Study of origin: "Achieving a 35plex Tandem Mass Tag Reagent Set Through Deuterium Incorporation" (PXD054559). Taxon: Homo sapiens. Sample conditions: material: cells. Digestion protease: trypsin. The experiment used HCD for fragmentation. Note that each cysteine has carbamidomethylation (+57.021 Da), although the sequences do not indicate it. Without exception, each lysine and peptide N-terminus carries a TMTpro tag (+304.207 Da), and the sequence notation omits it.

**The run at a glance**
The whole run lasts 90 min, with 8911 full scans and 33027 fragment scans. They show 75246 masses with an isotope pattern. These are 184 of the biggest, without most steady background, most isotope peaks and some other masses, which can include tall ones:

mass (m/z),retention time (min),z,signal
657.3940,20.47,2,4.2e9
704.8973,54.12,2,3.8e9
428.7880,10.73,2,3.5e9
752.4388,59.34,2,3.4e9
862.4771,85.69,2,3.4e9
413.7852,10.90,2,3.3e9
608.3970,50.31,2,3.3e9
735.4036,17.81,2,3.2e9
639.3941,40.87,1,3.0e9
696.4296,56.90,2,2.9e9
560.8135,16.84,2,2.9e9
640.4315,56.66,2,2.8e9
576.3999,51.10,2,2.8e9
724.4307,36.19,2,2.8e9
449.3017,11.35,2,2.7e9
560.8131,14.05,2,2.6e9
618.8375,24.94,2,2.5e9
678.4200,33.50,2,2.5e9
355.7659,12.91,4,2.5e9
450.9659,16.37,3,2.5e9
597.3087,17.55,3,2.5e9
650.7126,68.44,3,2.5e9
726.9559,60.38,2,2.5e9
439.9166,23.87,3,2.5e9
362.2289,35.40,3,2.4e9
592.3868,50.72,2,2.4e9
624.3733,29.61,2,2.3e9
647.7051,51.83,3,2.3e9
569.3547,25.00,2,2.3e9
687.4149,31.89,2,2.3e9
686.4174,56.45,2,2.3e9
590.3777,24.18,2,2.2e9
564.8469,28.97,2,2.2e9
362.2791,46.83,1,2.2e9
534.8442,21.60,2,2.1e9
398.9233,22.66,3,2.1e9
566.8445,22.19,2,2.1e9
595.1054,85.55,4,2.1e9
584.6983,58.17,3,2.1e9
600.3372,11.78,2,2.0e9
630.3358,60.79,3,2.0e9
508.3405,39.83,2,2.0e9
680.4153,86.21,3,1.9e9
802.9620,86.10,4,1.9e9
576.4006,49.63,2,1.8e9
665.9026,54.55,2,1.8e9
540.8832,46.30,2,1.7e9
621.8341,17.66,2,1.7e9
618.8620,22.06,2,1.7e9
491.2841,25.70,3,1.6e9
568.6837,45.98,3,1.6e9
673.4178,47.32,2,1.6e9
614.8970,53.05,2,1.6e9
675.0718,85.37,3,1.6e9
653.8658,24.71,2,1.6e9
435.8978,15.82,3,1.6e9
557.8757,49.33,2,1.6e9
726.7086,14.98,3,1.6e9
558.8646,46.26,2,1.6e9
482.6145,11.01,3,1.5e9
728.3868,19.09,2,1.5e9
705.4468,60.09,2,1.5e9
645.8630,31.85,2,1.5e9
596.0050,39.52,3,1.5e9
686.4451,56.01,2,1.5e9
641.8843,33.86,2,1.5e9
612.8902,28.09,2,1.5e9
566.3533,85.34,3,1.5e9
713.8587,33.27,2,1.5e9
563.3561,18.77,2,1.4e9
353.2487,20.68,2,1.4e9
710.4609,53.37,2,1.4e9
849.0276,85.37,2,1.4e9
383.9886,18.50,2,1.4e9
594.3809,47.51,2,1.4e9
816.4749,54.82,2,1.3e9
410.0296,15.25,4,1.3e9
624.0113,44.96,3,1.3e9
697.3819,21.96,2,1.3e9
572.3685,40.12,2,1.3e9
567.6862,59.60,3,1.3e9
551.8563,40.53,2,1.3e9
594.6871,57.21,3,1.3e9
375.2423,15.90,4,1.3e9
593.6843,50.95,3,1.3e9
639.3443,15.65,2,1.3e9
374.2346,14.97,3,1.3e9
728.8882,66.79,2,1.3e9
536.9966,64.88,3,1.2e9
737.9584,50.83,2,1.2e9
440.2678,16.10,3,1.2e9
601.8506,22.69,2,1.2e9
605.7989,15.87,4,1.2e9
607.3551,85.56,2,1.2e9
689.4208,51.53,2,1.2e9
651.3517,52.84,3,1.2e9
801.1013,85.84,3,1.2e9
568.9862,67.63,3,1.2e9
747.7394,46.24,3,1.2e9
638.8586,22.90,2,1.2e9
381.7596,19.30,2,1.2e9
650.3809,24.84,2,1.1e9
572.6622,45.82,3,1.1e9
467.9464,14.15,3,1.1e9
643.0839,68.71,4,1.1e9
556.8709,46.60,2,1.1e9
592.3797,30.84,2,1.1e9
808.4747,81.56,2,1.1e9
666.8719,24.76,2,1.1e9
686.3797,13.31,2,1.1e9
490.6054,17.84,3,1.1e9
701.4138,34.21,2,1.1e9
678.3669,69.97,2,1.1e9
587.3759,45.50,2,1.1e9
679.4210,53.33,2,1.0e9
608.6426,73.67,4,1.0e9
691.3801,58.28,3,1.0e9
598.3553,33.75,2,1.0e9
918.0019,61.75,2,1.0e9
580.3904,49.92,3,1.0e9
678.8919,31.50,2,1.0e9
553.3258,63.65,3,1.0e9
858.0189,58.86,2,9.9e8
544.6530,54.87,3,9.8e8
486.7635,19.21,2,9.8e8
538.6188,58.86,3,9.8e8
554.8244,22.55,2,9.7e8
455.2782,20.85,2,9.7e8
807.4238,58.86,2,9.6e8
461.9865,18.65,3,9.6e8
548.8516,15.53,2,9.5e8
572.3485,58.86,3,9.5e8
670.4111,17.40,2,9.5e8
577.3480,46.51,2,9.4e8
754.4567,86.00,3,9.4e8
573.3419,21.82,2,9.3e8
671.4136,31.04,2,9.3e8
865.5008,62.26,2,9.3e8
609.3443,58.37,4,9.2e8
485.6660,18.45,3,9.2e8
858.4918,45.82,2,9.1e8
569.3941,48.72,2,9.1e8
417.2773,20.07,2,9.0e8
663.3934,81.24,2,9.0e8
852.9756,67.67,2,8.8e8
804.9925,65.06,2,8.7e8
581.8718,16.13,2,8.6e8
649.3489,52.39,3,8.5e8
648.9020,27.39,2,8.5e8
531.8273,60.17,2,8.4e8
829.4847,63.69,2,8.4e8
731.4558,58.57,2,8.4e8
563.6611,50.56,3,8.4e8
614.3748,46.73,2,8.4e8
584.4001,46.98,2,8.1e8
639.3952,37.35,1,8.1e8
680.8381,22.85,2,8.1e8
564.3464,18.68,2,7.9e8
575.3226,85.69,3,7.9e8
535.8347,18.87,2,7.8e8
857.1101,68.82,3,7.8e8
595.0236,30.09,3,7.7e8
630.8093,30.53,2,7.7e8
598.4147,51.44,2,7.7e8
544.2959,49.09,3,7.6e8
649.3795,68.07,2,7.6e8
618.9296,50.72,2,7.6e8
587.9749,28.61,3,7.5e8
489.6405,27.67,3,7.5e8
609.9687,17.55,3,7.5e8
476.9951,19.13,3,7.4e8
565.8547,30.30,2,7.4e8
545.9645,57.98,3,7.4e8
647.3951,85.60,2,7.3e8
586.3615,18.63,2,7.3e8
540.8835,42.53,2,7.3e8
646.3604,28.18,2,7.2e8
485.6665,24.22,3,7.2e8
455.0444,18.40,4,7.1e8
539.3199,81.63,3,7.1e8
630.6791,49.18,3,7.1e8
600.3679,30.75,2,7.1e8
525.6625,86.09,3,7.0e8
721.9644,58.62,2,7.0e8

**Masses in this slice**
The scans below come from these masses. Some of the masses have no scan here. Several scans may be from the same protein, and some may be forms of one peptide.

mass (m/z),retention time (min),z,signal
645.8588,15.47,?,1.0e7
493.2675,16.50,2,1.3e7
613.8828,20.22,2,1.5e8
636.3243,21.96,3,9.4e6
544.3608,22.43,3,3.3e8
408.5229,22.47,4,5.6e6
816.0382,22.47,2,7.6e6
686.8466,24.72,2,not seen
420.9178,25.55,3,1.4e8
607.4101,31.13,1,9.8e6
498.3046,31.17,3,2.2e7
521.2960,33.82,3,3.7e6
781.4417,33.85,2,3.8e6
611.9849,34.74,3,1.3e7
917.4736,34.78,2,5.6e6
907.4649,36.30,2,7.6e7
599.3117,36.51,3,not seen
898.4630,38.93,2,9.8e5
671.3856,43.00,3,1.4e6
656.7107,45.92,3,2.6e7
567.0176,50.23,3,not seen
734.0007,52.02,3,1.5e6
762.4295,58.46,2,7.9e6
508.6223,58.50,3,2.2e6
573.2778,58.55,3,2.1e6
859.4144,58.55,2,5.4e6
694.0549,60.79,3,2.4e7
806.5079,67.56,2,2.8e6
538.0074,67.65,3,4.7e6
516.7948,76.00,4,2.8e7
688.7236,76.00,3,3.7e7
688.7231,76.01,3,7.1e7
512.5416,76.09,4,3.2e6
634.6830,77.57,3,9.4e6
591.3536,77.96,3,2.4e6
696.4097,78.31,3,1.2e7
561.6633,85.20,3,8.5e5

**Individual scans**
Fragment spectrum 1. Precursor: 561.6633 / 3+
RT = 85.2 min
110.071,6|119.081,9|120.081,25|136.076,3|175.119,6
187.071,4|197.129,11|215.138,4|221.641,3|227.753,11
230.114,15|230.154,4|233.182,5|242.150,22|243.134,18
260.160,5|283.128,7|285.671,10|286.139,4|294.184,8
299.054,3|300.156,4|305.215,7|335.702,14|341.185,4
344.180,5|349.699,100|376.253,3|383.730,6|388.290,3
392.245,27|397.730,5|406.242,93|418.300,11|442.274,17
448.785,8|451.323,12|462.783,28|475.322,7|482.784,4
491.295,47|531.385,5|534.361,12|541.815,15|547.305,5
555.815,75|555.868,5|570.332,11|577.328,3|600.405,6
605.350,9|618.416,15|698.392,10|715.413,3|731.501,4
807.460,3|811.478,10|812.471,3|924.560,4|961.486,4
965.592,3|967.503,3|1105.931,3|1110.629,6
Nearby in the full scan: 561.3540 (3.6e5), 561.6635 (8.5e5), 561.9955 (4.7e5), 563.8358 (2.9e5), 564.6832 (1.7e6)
Putative IDs: {"HQQLLGEVLTQL": 0.99}
From: Cullin-1 (CUL1, Q13616)
Fragment matches:
immonium H	110.071
internal GE	187.071
internal LT-18	197.129
internal LT	215.138
b1^2	221.641
internal TQ	230.114
y2-18	242.150
y2-17	243.134
y2	260.160
b2^2	285.671
internal GEV	286.139
internal LGE	300.156
intact tag	305.215
b3-17^2	341.185
y3-17	344.180
b3^2	349.699
b4-17^2	397.730
b4^2	406.242
b1	442.274
b5^2	462.783
b6-17^2	482.784
b6^2	491.295
b7-17^2	547.305
b7^2	555.815
b2	570.332
b8^2	605.350
b3	698.392
b4	811.478
b5	924.560
b7	1110.629

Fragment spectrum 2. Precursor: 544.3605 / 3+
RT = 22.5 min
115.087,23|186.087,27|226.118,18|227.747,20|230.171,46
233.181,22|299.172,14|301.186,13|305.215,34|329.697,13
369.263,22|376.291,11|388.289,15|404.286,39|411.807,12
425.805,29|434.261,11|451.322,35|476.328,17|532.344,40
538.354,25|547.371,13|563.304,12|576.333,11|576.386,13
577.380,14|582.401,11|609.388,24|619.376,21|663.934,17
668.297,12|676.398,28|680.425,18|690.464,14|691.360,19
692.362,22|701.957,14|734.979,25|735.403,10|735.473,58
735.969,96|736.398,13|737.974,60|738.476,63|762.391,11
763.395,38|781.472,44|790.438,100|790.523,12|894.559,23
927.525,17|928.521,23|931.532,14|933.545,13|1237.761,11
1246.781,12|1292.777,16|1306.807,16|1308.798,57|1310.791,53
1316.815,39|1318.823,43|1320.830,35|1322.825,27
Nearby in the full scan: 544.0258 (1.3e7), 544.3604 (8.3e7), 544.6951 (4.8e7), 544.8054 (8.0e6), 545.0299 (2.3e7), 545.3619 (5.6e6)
Putative IDs: {"KITAASK": 0.90}
From: Large ribosomal subunit protein eL14 (RPL14, P50914) (or a close relative)
Fragment matches:
intact tag	305.215
b1^2	369.263
b2^2	425.805
y1	451.322
b3^2	476.328
y2	538.354
b5^2	547.371
y3	609.388
y4	680.425
y5	781.472
y6	894.559

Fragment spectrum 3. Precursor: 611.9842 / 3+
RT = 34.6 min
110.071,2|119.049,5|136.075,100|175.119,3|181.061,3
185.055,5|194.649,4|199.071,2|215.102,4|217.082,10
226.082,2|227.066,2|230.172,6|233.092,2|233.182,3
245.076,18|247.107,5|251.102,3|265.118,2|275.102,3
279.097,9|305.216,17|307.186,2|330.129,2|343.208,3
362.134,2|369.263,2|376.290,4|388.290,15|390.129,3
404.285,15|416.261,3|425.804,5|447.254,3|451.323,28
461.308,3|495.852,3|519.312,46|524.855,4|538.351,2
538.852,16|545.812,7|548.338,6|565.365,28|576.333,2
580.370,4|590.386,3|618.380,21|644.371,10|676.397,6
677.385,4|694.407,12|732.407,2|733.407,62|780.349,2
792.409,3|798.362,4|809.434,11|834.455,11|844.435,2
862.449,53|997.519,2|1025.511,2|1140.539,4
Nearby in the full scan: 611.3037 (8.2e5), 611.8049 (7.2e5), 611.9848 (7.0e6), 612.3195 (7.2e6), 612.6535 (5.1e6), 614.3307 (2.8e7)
Putative IDs: {"VDVDEYDENK": 0.99}
From: Actin-related protein 2/3 complex subunit 5 (ARPC5, O15511)
Fragment matches:
immonium Y	136.075
internal DV	215.102
internal DE-28	217.082
internal DE-18	227.066
internal DE	245.076
internal YD-28	251.102
internal YD	279.097
intact tag	305.216
internal DVD	330.129
a1	376.290
b1	404.285
y1	451.323
b2	519.312
y2-17	548.338
y2	565.365
a3	590.386
b3	618.380
y3-18	676.397
y3-17	677.385
y3	694.407
b4	733.407
y4-17	792.409
y4	809.434
a5	834.455
b5-18	844.435
b5	862.449
a6	997.519
b6	1025.511
b7	1140.539

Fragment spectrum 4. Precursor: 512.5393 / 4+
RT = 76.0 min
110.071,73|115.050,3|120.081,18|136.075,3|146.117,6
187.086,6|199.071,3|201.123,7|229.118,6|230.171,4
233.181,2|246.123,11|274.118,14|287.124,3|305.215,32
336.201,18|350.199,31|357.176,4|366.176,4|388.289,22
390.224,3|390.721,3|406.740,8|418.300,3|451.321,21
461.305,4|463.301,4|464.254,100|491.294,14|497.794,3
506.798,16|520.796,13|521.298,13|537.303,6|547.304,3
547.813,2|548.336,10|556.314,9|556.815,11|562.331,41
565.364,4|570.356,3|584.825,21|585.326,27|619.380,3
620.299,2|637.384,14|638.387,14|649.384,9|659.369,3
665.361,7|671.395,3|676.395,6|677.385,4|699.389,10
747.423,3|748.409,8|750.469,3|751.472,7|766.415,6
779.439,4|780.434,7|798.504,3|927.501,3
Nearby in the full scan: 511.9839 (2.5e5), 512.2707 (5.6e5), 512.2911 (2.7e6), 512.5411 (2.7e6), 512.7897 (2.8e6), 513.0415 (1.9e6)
Putative IDs: {"WAHLDIAGVMTN(-17.03)K": 0.60}
From: Cytosol aminopeptidase (LAP3, P28838), if the peptide is right
Fragment matches:
immonium H	110.071
internal TN(-17.03)	199.071
internal LD-28	201.123
internal LD	229.118
intact tag	305.215
b3^2	350.199
internal DIAG	357.176
internal HLD	366.176
b4^2	406.740
y1	451.321
a1	463.301
b5^2	464.254
b1	491.294
b6^2	520.796
b6^2 M+1	521.298
b7-18^2	547.304
y2	548.336
b7^2	556.314
b7^2 M+1	556.815
b2	562.331
b8^2	584.825
b8^2 M+1	585.326
y3	649.384
a3	671.395
b3	699.389
b5	927.501

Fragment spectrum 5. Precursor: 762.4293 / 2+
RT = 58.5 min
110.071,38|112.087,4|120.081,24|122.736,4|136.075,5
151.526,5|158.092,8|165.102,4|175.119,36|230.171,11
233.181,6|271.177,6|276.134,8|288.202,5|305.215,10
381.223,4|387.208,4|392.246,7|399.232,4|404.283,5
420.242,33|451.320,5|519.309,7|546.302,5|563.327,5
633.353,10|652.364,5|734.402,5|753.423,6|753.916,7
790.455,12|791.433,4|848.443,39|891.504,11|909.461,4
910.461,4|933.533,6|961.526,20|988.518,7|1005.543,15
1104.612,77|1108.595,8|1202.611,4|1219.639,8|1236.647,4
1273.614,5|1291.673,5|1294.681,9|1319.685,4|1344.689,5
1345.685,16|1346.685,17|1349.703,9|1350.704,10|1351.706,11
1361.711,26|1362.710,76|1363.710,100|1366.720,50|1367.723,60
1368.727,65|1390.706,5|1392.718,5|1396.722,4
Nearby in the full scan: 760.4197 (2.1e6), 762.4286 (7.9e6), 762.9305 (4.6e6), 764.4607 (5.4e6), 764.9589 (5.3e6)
Putative IDs: {"DVNTGGIFQLR": 0.99}
From: Kinesin-like protein KIF13A (KIF13A, Q9H1H9)
Fragment matches:
immonium R-17	112.087
immonium F	120.081
y1-17	158.092
y1	175.119
y2-17	271.177
y2	288.202
intact tag	305.215
a1	392.246
y3-17	399.232
b1	420.242
b2	519.309
y4-17	546.302
y4	563.327
b3	633.353
b4	734.402
parent-18^2	753.423
parent-17^2	753.916
y7	790.455
b6	848.443
y8	891.504
a7	933.533
b7	961.526
y9-17	988.518
y9	1005.543
y10	1104.612
b8	1108.595
b9-17	1219.639
b9	1236.647

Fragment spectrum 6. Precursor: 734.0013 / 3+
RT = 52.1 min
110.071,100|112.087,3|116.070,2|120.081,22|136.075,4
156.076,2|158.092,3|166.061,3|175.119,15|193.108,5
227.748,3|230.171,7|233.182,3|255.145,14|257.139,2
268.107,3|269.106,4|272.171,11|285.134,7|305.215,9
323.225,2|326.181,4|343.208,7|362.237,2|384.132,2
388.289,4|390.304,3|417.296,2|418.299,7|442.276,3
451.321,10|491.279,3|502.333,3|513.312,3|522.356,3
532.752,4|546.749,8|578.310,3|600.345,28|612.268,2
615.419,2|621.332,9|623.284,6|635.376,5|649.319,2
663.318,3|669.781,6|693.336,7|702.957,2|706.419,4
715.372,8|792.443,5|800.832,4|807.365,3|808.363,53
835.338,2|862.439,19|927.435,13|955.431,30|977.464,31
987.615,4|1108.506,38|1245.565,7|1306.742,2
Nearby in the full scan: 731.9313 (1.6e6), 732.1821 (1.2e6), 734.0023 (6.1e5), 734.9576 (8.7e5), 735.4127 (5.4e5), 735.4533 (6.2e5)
Putative IDs: {"GESDDFHMDFDSAVAPR": 0.99}
From: DNA topoisomerase 2-alpha (TOP2A, P11388)
Fragment matches:
immonium H	110.071
immonium R-17	112.087
immonium F	120.081
y1-17	158.092
y1	175.119
y2-17	255.145
internal FH-28	257.139
internal HM	269.106
y2	272.171
internal FH	285.134
intact tag	305.215
y3-17	326.181
y3	343.208
b1	362.237
internal HMD	384.132
y4	442.276
b2	491.279
y5	513.312
b7^2	546.749
b3	578.310
y6	600.345
b8^2	612.268
y11^2	623.284
b9^2	669.781
b4	693.336
y7	715.372
b11^2	800.832
b5	808.363
b12-18^2	835.338
y8	862.439
a6	927.435
b6	955.431
y9	977.464
y10	1108.506
y11	1245.565

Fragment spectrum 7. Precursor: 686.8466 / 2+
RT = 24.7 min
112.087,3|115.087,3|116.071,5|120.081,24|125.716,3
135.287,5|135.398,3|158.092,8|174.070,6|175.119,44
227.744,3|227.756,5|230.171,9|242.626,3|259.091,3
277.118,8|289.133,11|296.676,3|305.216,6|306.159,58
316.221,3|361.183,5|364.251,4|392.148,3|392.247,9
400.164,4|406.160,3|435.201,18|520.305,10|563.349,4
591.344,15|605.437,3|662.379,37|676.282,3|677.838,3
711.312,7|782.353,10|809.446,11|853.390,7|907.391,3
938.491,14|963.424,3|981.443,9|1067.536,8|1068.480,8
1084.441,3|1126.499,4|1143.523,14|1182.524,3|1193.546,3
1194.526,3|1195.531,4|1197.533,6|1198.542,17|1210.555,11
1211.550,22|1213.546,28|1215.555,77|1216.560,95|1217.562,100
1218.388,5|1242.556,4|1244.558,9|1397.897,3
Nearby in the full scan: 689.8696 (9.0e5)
Putative IDs: {"SQAAFEEMR": 0.99}
From: Mineralocorticoid receptor (NR3C2, P08235)
Fragment matches:
immonium R-17	112.087
immonium F	120.081
y1-17	158.092
y1	175.119
y2-17	289.133
intact tag	305.216
y2	306.159
a1	364.251
b1	392.247
internal FEE	406.160
y3	435.201
b2	520.305
a3	563.349
b3	591.344
b4	662.379
parent-18^2	677.838
y5	711.312
y6	782.353
b5	809.446
y7	853.390
b6	938.491
y8-18	963.424
y8	981.443
b7	1067.536

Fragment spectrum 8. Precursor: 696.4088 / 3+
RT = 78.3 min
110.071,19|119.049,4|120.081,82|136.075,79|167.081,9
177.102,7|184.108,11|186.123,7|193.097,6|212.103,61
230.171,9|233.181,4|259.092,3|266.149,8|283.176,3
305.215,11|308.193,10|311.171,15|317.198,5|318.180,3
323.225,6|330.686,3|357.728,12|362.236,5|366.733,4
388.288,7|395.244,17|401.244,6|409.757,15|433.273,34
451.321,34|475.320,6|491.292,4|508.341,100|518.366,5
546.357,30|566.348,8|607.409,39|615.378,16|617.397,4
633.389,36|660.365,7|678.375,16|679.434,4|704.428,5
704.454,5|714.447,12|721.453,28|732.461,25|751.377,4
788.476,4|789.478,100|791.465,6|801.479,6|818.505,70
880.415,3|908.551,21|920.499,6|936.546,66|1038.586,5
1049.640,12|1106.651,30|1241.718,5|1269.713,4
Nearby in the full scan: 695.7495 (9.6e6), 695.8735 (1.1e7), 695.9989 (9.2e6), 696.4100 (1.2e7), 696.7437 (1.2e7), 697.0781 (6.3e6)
Putative IDs: {"QISVGFIGYPNVGK": 0.99}
From: Nucleolar GTP-binding protein 2 (GNL2, Q13823)
Fragment matches:
immonium F	120.081
immonium Y	136.075
internal PN-28	184.108
internal PN	212.103
intact tag	305.215
internal PNV	311.171
internal GFI	318.180
y5-17^2	401.244
y5^2	409.757
b1	433.273
y1	451.321
y6^2	491.292
y2	508.341
a2	518.366
b2	546.357
y3	607.409
b3-18	615.378
b3	633.389
y4-17	704.428
b4-18	714.447
y4	721.453
b4	732.461
b5	789.478
y5-17	801.479
y5	818.505
a6	908.551
b6	936.546
y7	1038.586
b7	1049.640
b8	1106.651
a9	1241.718
b9	1269.713

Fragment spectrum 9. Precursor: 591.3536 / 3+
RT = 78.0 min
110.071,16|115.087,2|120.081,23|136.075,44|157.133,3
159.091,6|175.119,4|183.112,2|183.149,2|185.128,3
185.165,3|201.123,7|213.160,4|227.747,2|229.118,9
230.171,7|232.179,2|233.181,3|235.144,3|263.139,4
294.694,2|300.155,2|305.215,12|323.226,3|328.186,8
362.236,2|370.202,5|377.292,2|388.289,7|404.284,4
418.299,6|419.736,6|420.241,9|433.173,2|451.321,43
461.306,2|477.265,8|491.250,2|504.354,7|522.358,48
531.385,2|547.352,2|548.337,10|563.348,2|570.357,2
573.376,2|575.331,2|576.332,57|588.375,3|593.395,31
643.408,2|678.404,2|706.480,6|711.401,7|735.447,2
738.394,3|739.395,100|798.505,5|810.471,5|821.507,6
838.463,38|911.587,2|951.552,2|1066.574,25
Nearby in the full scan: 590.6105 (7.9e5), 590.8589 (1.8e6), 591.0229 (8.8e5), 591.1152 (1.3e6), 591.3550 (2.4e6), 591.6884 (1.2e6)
Putative IDs: {"DGVYVLDLAAK": 0.99}
From: ATP-citrate synthase (ACLY, P53396)
Fragment matches:
immonium Y	136.075
internal LA-28	157.133
internal LA	185.128
internal VL-28	185.165
internal LD-28	201.123
internal VL	213.160
internal LD	229.118
internal VY-28	235.144
internal VY	263.139
internal DLA	300.155
intact tag	305.215
internal VLD	328.186
b1	420.241
y1	451.321
b2	477.265
internal YVLD	491.250
y2	522.358
a3	548.337
b3	576.332
y3	593.395
y4	706.480
a4	711.401
b4	739.395
a5	810.471
y5	821.507
b5	838.463
b6	951.552
b7	1066.574

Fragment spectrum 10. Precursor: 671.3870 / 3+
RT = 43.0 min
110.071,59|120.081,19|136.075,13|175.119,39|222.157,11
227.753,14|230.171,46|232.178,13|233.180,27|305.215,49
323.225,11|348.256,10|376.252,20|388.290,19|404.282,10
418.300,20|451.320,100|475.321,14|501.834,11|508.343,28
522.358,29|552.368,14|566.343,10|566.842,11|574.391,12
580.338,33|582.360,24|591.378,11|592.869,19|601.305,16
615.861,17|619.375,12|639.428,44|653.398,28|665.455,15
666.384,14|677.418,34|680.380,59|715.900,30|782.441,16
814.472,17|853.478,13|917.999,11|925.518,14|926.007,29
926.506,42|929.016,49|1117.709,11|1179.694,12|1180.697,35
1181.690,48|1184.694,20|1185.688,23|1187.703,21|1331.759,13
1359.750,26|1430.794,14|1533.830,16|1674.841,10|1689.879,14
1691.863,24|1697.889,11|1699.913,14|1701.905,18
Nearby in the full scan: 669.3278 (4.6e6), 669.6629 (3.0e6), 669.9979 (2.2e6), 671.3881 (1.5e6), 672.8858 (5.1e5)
Putative IDs: {"LREQLSQAEAMK": 0.99}
From: Kinesin-like protein KIF13A (KIF13A, Q9H1H9)
Fragment matches:
intact tag	305.215
b1	418.300
y1	451.320
b7^2	580.338
y2	582.360
b8^2	615.861
y3	653.398
b9^2	680.380
b10^2	715.900
y4	782.441
b4-17	814.472
y5	853.478
a9	1331.759
b9	1359.750
b10	1430.794

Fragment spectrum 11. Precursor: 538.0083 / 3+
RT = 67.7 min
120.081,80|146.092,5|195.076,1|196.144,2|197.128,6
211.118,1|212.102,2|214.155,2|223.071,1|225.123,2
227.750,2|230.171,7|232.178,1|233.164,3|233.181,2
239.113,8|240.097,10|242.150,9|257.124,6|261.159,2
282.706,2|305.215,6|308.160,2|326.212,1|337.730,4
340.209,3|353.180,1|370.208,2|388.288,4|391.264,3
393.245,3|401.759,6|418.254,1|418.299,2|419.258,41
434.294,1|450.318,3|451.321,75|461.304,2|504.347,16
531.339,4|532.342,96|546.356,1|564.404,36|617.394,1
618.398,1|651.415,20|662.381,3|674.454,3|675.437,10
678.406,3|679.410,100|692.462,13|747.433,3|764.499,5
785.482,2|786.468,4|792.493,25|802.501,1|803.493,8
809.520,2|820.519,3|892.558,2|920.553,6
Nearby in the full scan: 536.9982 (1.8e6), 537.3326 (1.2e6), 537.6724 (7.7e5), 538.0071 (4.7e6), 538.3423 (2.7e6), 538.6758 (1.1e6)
Putative IDs: {"NLFIQQIK": 0.99}
From: Cyclic AMP-dependent transcription factor ATF-3 (ATF3, P18847)
Fragment matches:
immonium F	120.081
internal IQ-28	214.155
internal LF-28	233.164
internal IQ	242.150
internal QQ	257.124
internal LF	261.159
y2^2	282.706
intact tag	305.215
internal IQQ	370.208
a1	391.264
b1	419.258
y1-17	434.294
y1	451.321
a2	504.347
b2	532.342
y2	564.404
a3	651.415
b3-17	662.381
y3-18	674.454
y3-17	675.437
b3	679.410
y3	692.462
a4	764.499
b4	792.493
y4-17	803.493
y4	820.519
a5	892.558
b5	920.553

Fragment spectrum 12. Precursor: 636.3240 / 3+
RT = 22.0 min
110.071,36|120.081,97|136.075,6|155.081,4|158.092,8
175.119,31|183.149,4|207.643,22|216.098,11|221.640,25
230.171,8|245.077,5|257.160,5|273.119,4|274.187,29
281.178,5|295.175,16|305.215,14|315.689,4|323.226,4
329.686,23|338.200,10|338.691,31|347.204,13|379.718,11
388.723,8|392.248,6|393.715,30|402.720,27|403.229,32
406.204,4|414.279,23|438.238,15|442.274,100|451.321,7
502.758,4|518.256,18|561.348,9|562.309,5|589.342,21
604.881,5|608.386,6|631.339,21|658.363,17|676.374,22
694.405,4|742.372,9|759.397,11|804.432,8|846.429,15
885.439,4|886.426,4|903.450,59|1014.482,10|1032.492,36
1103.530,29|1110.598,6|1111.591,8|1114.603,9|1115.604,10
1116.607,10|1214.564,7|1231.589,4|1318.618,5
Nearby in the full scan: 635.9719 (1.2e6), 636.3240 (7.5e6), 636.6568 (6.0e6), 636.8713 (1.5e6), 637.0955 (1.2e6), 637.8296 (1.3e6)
Putative IDs: {"HFSQAEGSQLDEVR": 0.99}
From: E3 ubiquitin-protein transferase MAEA (MAEA, Q7L5Y9)
Fragment matches:
immonium H	110.071
immonium F	120.081
y1-17	158.092
y1	175.119
internal SQ	216.098
b1^2	221.640
internal DE	245.077
y2-17	257.160
internal GSQ	273.119
y2	274.187
b2^2	295.175
intact tag	305.215
b3-18^2	329.686
b3^2	338.691
b4-18^2	393.715
b4^2	402.720
y3	403.229
a1	414.279
b5^2	438.238
b1	442.274
b6^2	502.758
y4	518.256
a2	561.348
b2	589.342
y5	631.339
b3-18	658.363
b3	676.374
y6-17	742.372
y6	759.397
b4	804.432
y7	846.429
y8-18	885.439
y8-17	886.426
y8	903.450
y9-18	1014.482
y9	1032.492
y10	1103.530
y11-17	1214.564
y11	1231.589
y12	1318.618

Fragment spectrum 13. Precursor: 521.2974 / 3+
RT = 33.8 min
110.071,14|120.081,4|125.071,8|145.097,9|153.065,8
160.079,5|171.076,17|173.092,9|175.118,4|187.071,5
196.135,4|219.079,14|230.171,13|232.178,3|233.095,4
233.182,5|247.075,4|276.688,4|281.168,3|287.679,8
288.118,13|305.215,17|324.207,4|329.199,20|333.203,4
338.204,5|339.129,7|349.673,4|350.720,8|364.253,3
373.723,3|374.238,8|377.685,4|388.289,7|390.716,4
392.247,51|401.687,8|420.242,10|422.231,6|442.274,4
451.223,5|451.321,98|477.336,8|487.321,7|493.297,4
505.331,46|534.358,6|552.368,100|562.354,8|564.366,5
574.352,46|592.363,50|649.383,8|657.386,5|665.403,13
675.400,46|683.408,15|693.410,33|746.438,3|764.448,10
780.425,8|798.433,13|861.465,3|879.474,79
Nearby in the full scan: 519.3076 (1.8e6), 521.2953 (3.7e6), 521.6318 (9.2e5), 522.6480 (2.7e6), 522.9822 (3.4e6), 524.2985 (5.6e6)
Putative IDs: {"SLSTADMTK": 0.99}
From: Cytosol aminopeptidase (LAP3, P28838)
Fragment matches:
internal TA-28	145.097
internal TA	173.092
internal AD	187.071
internal DM-28	219.079
internal MT	233.095
internal DM	247.075
y2^2	276.688
internal TAD	288.118
intact tag	305.215
y3-18^2	333.203
a1	364.253
y4-18^2	390.716
b1	392.247
y1	451.321
a2	477.336
b2-18	487.321
b2	505.331
y2-18	534.358
y2	552.368
a3	564.366
b3-18	574.352
b3	592.363
y3-18	665.403
b4-18	675.400
y3	683.408
b4	693.410
b5-18	746.438
b5	764.448
y4-18	780.425
y4	798.433
b6-18	861.465
b6	879.474

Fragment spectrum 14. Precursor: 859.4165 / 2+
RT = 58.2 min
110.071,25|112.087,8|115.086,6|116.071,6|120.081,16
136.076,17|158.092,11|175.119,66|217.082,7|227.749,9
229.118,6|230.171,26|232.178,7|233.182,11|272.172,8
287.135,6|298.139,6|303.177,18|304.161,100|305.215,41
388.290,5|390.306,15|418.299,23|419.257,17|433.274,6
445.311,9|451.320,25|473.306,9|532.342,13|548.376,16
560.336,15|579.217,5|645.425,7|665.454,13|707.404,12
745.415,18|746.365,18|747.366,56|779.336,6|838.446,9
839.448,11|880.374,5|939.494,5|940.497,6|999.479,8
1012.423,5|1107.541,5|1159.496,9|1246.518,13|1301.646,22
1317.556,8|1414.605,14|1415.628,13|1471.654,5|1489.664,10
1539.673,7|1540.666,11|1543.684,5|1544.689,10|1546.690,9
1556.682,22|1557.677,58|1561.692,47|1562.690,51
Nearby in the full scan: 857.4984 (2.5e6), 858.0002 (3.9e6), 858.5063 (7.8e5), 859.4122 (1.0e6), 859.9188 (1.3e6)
Putative IDs: {"PASFMTSICDER": 0.99}
From: ATP-citrate synthase (ACLY, P53396)
Fragment matches:
immonium R-17	112.087
immonium F	120.081
y1-17	158.092
y1	175.119
y2-17	287.135
y2	304.161
intact tag	305.215
a2	445.311
b2	473.306
a3	532.342
b3	560.336
y4	579.217
b4	707.404
y6	779.336
b5	838.446
y7	880.374
b6	939.494
b6 M+1	940.497
b11	1543.684
b11 M+1	1544.689

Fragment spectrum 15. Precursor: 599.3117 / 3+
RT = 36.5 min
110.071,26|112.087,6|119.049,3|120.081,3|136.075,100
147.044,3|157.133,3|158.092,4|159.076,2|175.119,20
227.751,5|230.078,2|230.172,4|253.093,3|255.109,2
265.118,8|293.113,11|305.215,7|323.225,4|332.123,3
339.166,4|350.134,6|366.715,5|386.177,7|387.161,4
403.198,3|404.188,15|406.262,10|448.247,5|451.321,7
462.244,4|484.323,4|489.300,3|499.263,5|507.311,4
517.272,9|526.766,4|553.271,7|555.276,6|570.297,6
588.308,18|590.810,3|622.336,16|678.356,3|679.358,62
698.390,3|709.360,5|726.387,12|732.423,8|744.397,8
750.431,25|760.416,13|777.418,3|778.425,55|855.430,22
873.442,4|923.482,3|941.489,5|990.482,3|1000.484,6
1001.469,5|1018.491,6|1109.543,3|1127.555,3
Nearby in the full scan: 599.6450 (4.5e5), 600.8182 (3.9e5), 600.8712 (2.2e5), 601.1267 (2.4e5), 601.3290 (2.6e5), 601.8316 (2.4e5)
Putative IDs: {"TTDGVYE(-18.01)GVAIGGDR": 0.70}
From: ATP-citrate synthase (ACLY, P53396), if the peptide is right
Fragment matches:
immonium R-17	112.087
immonium Y	136.075
y1-17	158.092
y1	175.119
internal GGD	230.078
intact tag	305.215
internal YE(-18.01)G	332.123
internal E(-18.01)GVA	339.166
y4-18	386.177
y4-17	387.161
y4	404.188
b1	406.262
b2-18	489.300
y5-18	499.263
b2	507.311
y5	517.272
y6-18	570.297
y6	588.308
b3	622.336
b4	679.358
y8-18	726.387
y8	744.397
a5	750.431
b5-18	760.416
b5	778.425
y9	855.430
b6-18	923.482
b6	941.489
y10-18	1000.484
y10-17	1001.469
y10	1018.491
b8	1109.543

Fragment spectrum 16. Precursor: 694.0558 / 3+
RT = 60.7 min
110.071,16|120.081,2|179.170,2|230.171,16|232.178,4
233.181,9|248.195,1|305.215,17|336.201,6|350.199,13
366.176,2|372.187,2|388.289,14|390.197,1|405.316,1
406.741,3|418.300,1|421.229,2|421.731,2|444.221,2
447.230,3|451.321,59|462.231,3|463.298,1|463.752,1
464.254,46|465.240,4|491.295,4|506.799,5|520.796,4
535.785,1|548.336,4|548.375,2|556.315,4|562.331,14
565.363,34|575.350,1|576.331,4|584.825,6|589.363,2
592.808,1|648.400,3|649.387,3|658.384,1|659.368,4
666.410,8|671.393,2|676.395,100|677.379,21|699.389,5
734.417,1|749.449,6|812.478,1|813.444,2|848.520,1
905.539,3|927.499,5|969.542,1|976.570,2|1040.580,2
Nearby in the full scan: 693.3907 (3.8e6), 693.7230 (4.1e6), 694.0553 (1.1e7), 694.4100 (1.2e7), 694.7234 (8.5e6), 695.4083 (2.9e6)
Putative IDs: {"WAHLDIAGVM(+15.99)TNK": 0.99}
From: Cytosol aminopeptidase (LAP3, P28838)
Fragment matches:
immonium H	110.071
intact tag	305.215
b3^2	350.199
internal HLD	366.176
b4^2	406.741
y1	451.321
a1	463.298
b5^2	464.254
b1	491.295
b6^2	520.796
y2-17	548.336
b7^2	556.315
b2	562.331
y2	565.363
b8^2	584.825
y3-18	648.400
y3-17	649.387
y3	666.410
a3	671.393
b3	699.389
y4-64	749.449
b4	812.478
y4	813.444
y5-64	848.520
y6-64	905.539
b5	927.499
y6	969.542
y7-64	976.570
b6	1040.580

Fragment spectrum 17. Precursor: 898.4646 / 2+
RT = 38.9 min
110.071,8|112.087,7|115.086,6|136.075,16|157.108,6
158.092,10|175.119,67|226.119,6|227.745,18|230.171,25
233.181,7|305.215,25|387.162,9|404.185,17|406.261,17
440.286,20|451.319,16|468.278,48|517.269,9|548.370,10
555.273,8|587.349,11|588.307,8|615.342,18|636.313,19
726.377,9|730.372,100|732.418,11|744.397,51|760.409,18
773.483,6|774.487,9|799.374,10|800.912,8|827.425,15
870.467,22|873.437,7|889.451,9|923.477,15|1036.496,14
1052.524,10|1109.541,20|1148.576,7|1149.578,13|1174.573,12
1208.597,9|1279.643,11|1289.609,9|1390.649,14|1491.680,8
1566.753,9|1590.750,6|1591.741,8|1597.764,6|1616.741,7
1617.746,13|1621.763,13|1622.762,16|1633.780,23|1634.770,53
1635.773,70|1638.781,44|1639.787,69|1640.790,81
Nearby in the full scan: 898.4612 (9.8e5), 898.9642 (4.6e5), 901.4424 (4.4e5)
Putative IDs: {"TTD(-18.01)GVYEGVAIGGDR": 0.30, "TT(-18.01)DGVYEGVAIGGDR": 0.15}
From: ATP-citrate synthase (ACLY, P53396), if the peptide is right
Fragment matches under the best match:
immonium R-17	112.087
immonium Y	136.075
y1-18	157.108
y1-17	158.092
y1	175.119
intact tag	305.215
y4-17	387.162
y4	404.185
b1	406.261
y5	517.269
y6	588.307
y13-18^2	636.313
y8-18	726.377
a5	732.418
y8	744.397
b5	760.409
y9	873.437
parent-18^2	889.451
b6	923.477
y10	1036.496
b7	1052.524
b8	1109.541
y12-18	1174.573
b9	1208.597
b10	1279.643
y13	1289.609
y14	1390.649

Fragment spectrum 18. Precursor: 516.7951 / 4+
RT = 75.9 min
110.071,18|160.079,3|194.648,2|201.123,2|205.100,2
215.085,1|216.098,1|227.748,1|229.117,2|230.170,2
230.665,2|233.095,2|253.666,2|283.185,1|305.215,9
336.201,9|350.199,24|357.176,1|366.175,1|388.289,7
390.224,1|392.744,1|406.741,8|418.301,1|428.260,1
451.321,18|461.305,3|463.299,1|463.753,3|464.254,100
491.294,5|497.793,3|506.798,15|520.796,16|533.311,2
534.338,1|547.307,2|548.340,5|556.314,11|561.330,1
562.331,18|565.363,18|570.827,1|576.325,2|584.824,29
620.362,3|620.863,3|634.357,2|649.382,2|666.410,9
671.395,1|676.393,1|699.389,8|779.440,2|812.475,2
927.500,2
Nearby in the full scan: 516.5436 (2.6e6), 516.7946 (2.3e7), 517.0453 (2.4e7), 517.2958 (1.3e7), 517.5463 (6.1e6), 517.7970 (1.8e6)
Compared with scan 16, the neutral mass is about 15.99 Da lighter. The peaks in common include scan 16's b5, b5^2, b6^2, b7^2, b8^2, y1, y2 and y3.
Putative IDs: {"WAHLDIAGVMTNK": 0.99}
From: Cytosol aminopeptidase (LAP3, P28838)
Fragment matches:
immonium H	110.071
internal LD-28	201.123
internal MT-28	205.100
internal MT-18	215.085
internal TN	216.098
internal LD	229.117
internal MT	233.095
y2^2	283.185
intact tag	305.215
b3^2	350.199
internal DIAG	357.176
internal HLD	366.175
y4-18^2	390.224
b4^2	406.741
y1	451.321
a1	463.299
b5^2	464.254
b1	491.294
b6^2	520.796
a2	534.338
b7-18^2	547.307
y2-17	548.340
b7^2	556.314
b2	562.331
y2	565.363
b8^2	584.824
b9^2	634.357
y3-17	649.382
y3	666.410
a3	671.395
b3	699.389
y4-18	779.440
b4	812.475
b5	927.500

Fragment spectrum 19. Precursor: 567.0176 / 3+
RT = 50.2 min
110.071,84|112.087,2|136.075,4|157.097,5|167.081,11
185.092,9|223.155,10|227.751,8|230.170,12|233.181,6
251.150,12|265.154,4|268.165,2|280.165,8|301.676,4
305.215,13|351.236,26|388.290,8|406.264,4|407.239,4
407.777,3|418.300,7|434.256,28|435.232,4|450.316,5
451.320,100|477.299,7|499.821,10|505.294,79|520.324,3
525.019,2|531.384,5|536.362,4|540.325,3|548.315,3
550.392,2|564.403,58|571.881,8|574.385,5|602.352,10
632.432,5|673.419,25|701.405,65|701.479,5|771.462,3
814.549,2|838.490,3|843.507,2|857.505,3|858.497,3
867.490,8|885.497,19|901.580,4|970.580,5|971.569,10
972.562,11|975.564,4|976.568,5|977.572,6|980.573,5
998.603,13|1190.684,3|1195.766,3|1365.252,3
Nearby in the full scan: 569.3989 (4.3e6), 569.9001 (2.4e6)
Putative IDs: {"EAPVPSLHLK": 0.99}
From: Adipose-secreted signaling protein (ADISSP, Q9GZN8)
Fragment matches:
immonium H	110.071
internal PS-28	157.097
internal PS-18	167.081
internal PS	185.092
internal LH-28	223.155
internal LH	251.150
internal APV	268.165
intact tag	305.215
y3^2	351.236
a1	406.264
y4^2	407.777
b1	434.256
internal PSLH	435.232
y1	451.320
a2	477.299
y6^2	499.821
b2	505.294
y2	564.403
b3	602.352
y4	814.549
a6	857.505
b6-18	867.490
b6	885.497
y5	901.580
b7-18	980.573

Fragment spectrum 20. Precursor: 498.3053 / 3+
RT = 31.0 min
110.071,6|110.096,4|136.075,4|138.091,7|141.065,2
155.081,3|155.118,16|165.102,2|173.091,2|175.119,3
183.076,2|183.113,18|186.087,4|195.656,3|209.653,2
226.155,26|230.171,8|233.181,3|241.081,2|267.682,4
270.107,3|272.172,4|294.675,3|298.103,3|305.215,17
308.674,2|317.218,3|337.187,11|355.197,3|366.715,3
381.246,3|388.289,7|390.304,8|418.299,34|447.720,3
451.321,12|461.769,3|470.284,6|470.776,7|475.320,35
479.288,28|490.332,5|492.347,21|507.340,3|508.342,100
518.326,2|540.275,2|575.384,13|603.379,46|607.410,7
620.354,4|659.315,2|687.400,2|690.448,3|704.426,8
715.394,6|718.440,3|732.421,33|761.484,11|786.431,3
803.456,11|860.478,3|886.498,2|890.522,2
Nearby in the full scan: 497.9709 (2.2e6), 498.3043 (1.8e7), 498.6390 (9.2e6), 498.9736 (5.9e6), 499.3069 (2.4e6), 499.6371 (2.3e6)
Putative IDs: {"LGQEAT(-18.01)VGK": 0.90}
From: ATP-citrate synthase (ACLY, P53396)
Fragment matches:
internal AT(-18.01)	155.081
internal T(-18.01)V-28	155.118
internal T(-18.01)V-18	165.102
internal T(-18.01)V	183.113
internal GQ	186.087
intact tag	305.215
y5^2	381.246
a1	390.304
b1	418.299
y1	451.321
b2	475.320
y2-18	490.332
y2	508.342
a3	575.384
b3	603.379
y3	607.410
y4	690.448
a4	704.426
b4-17	715.394
b4	732.421
y5	761.484
b5-17	786.431
b5	803.456
b6	886.498
y6	890.522

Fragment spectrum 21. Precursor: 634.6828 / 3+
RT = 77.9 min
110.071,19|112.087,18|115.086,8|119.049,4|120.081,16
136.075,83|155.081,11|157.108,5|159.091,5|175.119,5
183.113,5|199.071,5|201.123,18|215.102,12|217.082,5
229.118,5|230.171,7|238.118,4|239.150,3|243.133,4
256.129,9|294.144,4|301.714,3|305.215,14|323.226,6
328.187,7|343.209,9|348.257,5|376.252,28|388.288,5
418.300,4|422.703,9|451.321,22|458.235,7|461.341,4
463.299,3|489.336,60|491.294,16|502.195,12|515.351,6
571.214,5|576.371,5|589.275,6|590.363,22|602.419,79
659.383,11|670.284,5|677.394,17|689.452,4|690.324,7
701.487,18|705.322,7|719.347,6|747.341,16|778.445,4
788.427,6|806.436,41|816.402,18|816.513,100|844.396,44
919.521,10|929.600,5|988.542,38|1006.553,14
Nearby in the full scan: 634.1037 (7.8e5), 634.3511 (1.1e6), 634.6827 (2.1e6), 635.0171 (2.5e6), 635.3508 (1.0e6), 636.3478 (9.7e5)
Putative IDs: {"AILVDLEPGTMDS(-18.01)VR": 0.70, "AILVDLEPGTMD(-18.01)SVR": 0.05}
From: Tubulin beta chain (TUBB, P07437) (or a close relative), if the peptide is right
Fragment matches under the best match:
immonium R-17	112.087
internal PG	155.081
y1-18	157.108
y1	175.119
internal DL-28	201.123
internal VD	215.102
internal DL	229.118
internal PGT-18	238.118
internal LE	243.133
internal PGT	256.129
intact tag	305.215
internal LVD	328.187
y3	343.209
a1	348.257
b1	376.252
y8^2	422.703
y4	458.235
a2	461.341
b2	489.336
internal PGTMD	502.195
internal PGTMDS(-18.01)	571.214
y5	589.275
b3	602.419
y6	690.324
b4	701.487
y7	747.341
b5	816.513
y8	844.396
b6	929.600

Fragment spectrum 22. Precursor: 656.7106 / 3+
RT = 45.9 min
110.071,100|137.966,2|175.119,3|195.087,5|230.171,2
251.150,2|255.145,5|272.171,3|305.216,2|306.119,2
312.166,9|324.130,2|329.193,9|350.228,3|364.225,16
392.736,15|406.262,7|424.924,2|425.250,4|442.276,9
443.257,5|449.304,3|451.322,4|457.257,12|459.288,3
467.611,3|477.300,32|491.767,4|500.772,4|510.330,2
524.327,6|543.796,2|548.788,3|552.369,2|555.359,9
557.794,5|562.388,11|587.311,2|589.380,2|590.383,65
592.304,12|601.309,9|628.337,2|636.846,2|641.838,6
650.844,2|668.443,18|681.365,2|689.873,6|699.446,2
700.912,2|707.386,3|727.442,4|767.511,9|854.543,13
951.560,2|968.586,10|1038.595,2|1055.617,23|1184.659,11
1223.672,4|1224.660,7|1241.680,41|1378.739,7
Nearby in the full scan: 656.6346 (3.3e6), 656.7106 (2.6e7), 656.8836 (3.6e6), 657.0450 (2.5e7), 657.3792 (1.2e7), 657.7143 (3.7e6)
Putative IDs: {"TALHGESNSVLIIGPR": 0.99}
From: Origin recognition complex subunit 4 (ORC4, O43929)
Fragment matches:
immonium H	110.071
y1	175.119
internal HG	195.087
internal LH	251.150
y2-17	255.145
y2	272.171
intact tag	305.216
internal HGE-18	306.119
y3-17	312.166
internal HGE	324.130
y3	329.193
b4^2	364.225
b5^2	392.736
b1	406.262
y4-17	425.250
y4	442.276
a2	449.304
b6^2	457.257
b2-18	459.288
b2	477.300
b7-18^2	491.767
b7^2	500.772
b8-18^2	548.788
y5	555.359
b8^2	557.794
a3	562.388
b3	590.383
b9-18^2	592.304
b9^2	601.309
b10-18^2	641.838
b10^2	650.844
y6	668.443
y13-17^2	681.365
y13^2	689.873
a4	699.446
b11^2	707.386
b4	727.442
y7	767.511
y8	854.543
y9-17	951.560
y9	968.586
y10-17	1038.595
y10	1055.617
y11	1184.659
y12-18	1223.672
y12-17	1224.660
y12	1241.680
y13	1378.739

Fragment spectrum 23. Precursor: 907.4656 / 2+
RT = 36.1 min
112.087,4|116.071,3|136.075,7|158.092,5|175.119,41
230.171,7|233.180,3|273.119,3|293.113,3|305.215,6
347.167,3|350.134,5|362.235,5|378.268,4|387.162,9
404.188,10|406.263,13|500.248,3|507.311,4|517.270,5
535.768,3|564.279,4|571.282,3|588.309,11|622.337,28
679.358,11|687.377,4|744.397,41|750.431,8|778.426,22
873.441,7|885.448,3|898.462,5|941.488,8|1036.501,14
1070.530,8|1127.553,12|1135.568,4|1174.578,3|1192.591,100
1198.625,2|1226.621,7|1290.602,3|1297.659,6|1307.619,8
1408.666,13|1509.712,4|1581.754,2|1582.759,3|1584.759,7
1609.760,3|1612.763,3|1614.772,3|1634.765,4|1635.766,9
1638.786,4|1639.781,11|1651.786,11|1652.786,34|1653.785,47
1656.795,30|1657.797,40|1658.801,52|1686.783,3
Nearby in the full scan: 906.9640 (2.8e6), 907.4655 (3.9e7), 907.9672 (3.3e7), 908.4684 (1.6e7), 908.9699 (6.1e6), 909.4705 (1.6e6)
Putative IDs: {"TTDGVYEGVAIGGDR": 0.99}
From: ATP-citrate synthase (ACLY, P53396)
Fragment matches:
immonium R-17	112.087
immonium Y	136.075
y1-17	158.092
y1	175.119
y2-17	273.119
internal YE	293.113
intact tag	305.215
y3	347.167
internal YEG	350.134
a1	378.268
y4-17	387.162
y4	404.188
b1	406.263
y5-17	500.248
b2	507.311
y5	517.270
y6-17	571.282
y6	588.309
b3	622.337
b4	679.358
y7	687.377
y8	744.397
a5	750.431
b5	778.426
y9	873.441
parent-18^2	898.462
b6	941.488
y10	1036.501
b7	1070.530
b8	1127.553
y11	1135.568
y12-18	1174.578
y12	1192.591
a9	1198.625
b9	1226.621
y13-17	1290.602
b10	1297.659
y13	1307.619
y14	1408.666

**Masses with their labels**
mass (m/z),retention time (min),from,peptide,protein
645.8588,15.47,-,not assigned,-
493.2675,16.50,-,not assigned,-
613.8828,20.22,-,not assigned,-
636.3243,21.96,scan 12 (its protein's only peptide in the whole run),HFSQAEGSQLDEVR,MAEA (rests on one peptide)
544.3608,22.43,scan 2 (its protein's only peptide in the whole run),KITAASK,RPL14 (or a close relative) (rests on one peptide)
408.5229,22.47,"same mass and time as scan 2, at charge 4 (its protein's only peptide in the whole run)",KITAASK,RPL14 (or a close relative) (rests on one peptide)
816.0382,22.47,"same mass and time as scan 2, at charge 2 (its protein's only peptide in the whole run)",KITAASK,RPL14 (or a close relative) (rests on one peptide)
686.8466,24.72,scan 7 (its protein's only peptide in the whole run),SQAAFEEMR,NR3C2 (rests on one peptide)
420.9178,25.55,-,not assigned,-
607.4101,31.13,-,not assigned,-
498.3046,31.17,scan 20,LGQEAT(-18.01)VGK,ACLY
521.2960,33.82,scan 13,SLSTADMTK,LAP3
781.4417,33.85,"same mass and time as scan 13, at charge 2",SLSTADMTK,LAP3
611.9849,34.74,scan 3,VDVDEYDENK,ARPC5
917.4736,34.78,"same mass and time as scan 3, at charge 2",VDVDEYDENK,ARPC5
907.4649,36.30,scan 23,TTDGVYEGVAIGGDR,ACLY
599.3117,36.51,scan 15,TTDGVYE(-18.01)GVAIGGDR (uncertain),"ACLY, if the peptide is right"
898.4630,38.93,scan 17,TTD(-18.01)GVYEGVAIGGDR (only a guess),"ACLY, if the peptide is right"
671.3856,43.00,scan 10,LREQLSQAEAMK,KIF13A
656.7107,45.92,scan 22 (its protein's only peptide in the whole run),TALHGESNSVLIIGPR,ORC4 (rests on one peptide)
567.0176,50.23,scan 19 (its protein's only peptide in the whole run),EAPVPSLHLK,ADISSP (rests on one peptide)
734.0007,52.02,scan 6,GESDDFHMDFDSAVAPR,TOP2A
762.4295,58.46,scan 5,DVNTGGIFQLR,KIF13A
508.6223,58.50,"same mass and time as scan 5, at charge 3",DVNTGGIFQLR,KIF13A
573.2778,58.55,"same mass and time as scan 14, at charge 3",PASFMTSICDER,ACLY
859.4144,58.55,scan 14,PASFMTSICDER,ACLY
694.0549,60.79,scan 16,WAHLDIAGVM(+15.99)TNK,LAP3
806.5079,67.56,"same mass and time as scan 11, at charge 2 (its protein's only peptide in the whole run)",NLFIQQIK,ATF3 (rests on one peptide)
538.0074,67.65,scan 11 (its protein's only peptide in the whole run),NLFIQQIK,ATF3 (rests on one peptide)
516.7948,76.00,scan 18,WAHLDIAGVMTNK,LAP3
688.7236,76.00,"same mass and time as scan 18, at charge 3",WAHLDIAGVMTNK,LAP3
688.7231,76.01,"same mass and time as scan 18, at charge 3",WAHLDIAGVMTNK,LAP3
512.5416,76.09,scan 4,WAHLDIAGVMTN(-17.03)K (uncertain),"LAP3, if the peptide is right"
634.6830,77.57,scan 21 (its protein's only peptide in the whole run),AILVDLEPGTMDS(-18.01)VR (uncertain),"TUBB (or a close relative), if the peptide is right (rests on one peptide)"
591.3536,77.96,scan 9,DGVYVLDLAAK,ACLY
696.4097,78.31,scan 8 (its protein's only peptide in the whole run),QISVGFIGYPNVGK,GNL2 (rests on one peptide)
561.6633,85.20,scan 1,HQQLLGEVLTQL,CUL1

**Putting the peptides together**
- Scans 5 and 10: 2 peptides of Kinesin-like protein KIF13A (KIF13A, Q9H1H9). These scans cover residues 377-388 and 1014-1024 of its 1805 residues.
- Scans 9, 14, 20 and 23: 4 peptides of ATP-citrate synthase (ACLY, P53396). These scans cover residues 89-97, 210-220, 677-691 and 837-848 of its 1101 residues. Scans 15 and 17 may belong here too.
- Scans 13, 16 and 18: 2 peptides of Cytosol aminopeptidase (LAP3, P28838). These scans cover residues 26-34 and 477-489 of its 519 residues. Scan 4 may belong here too.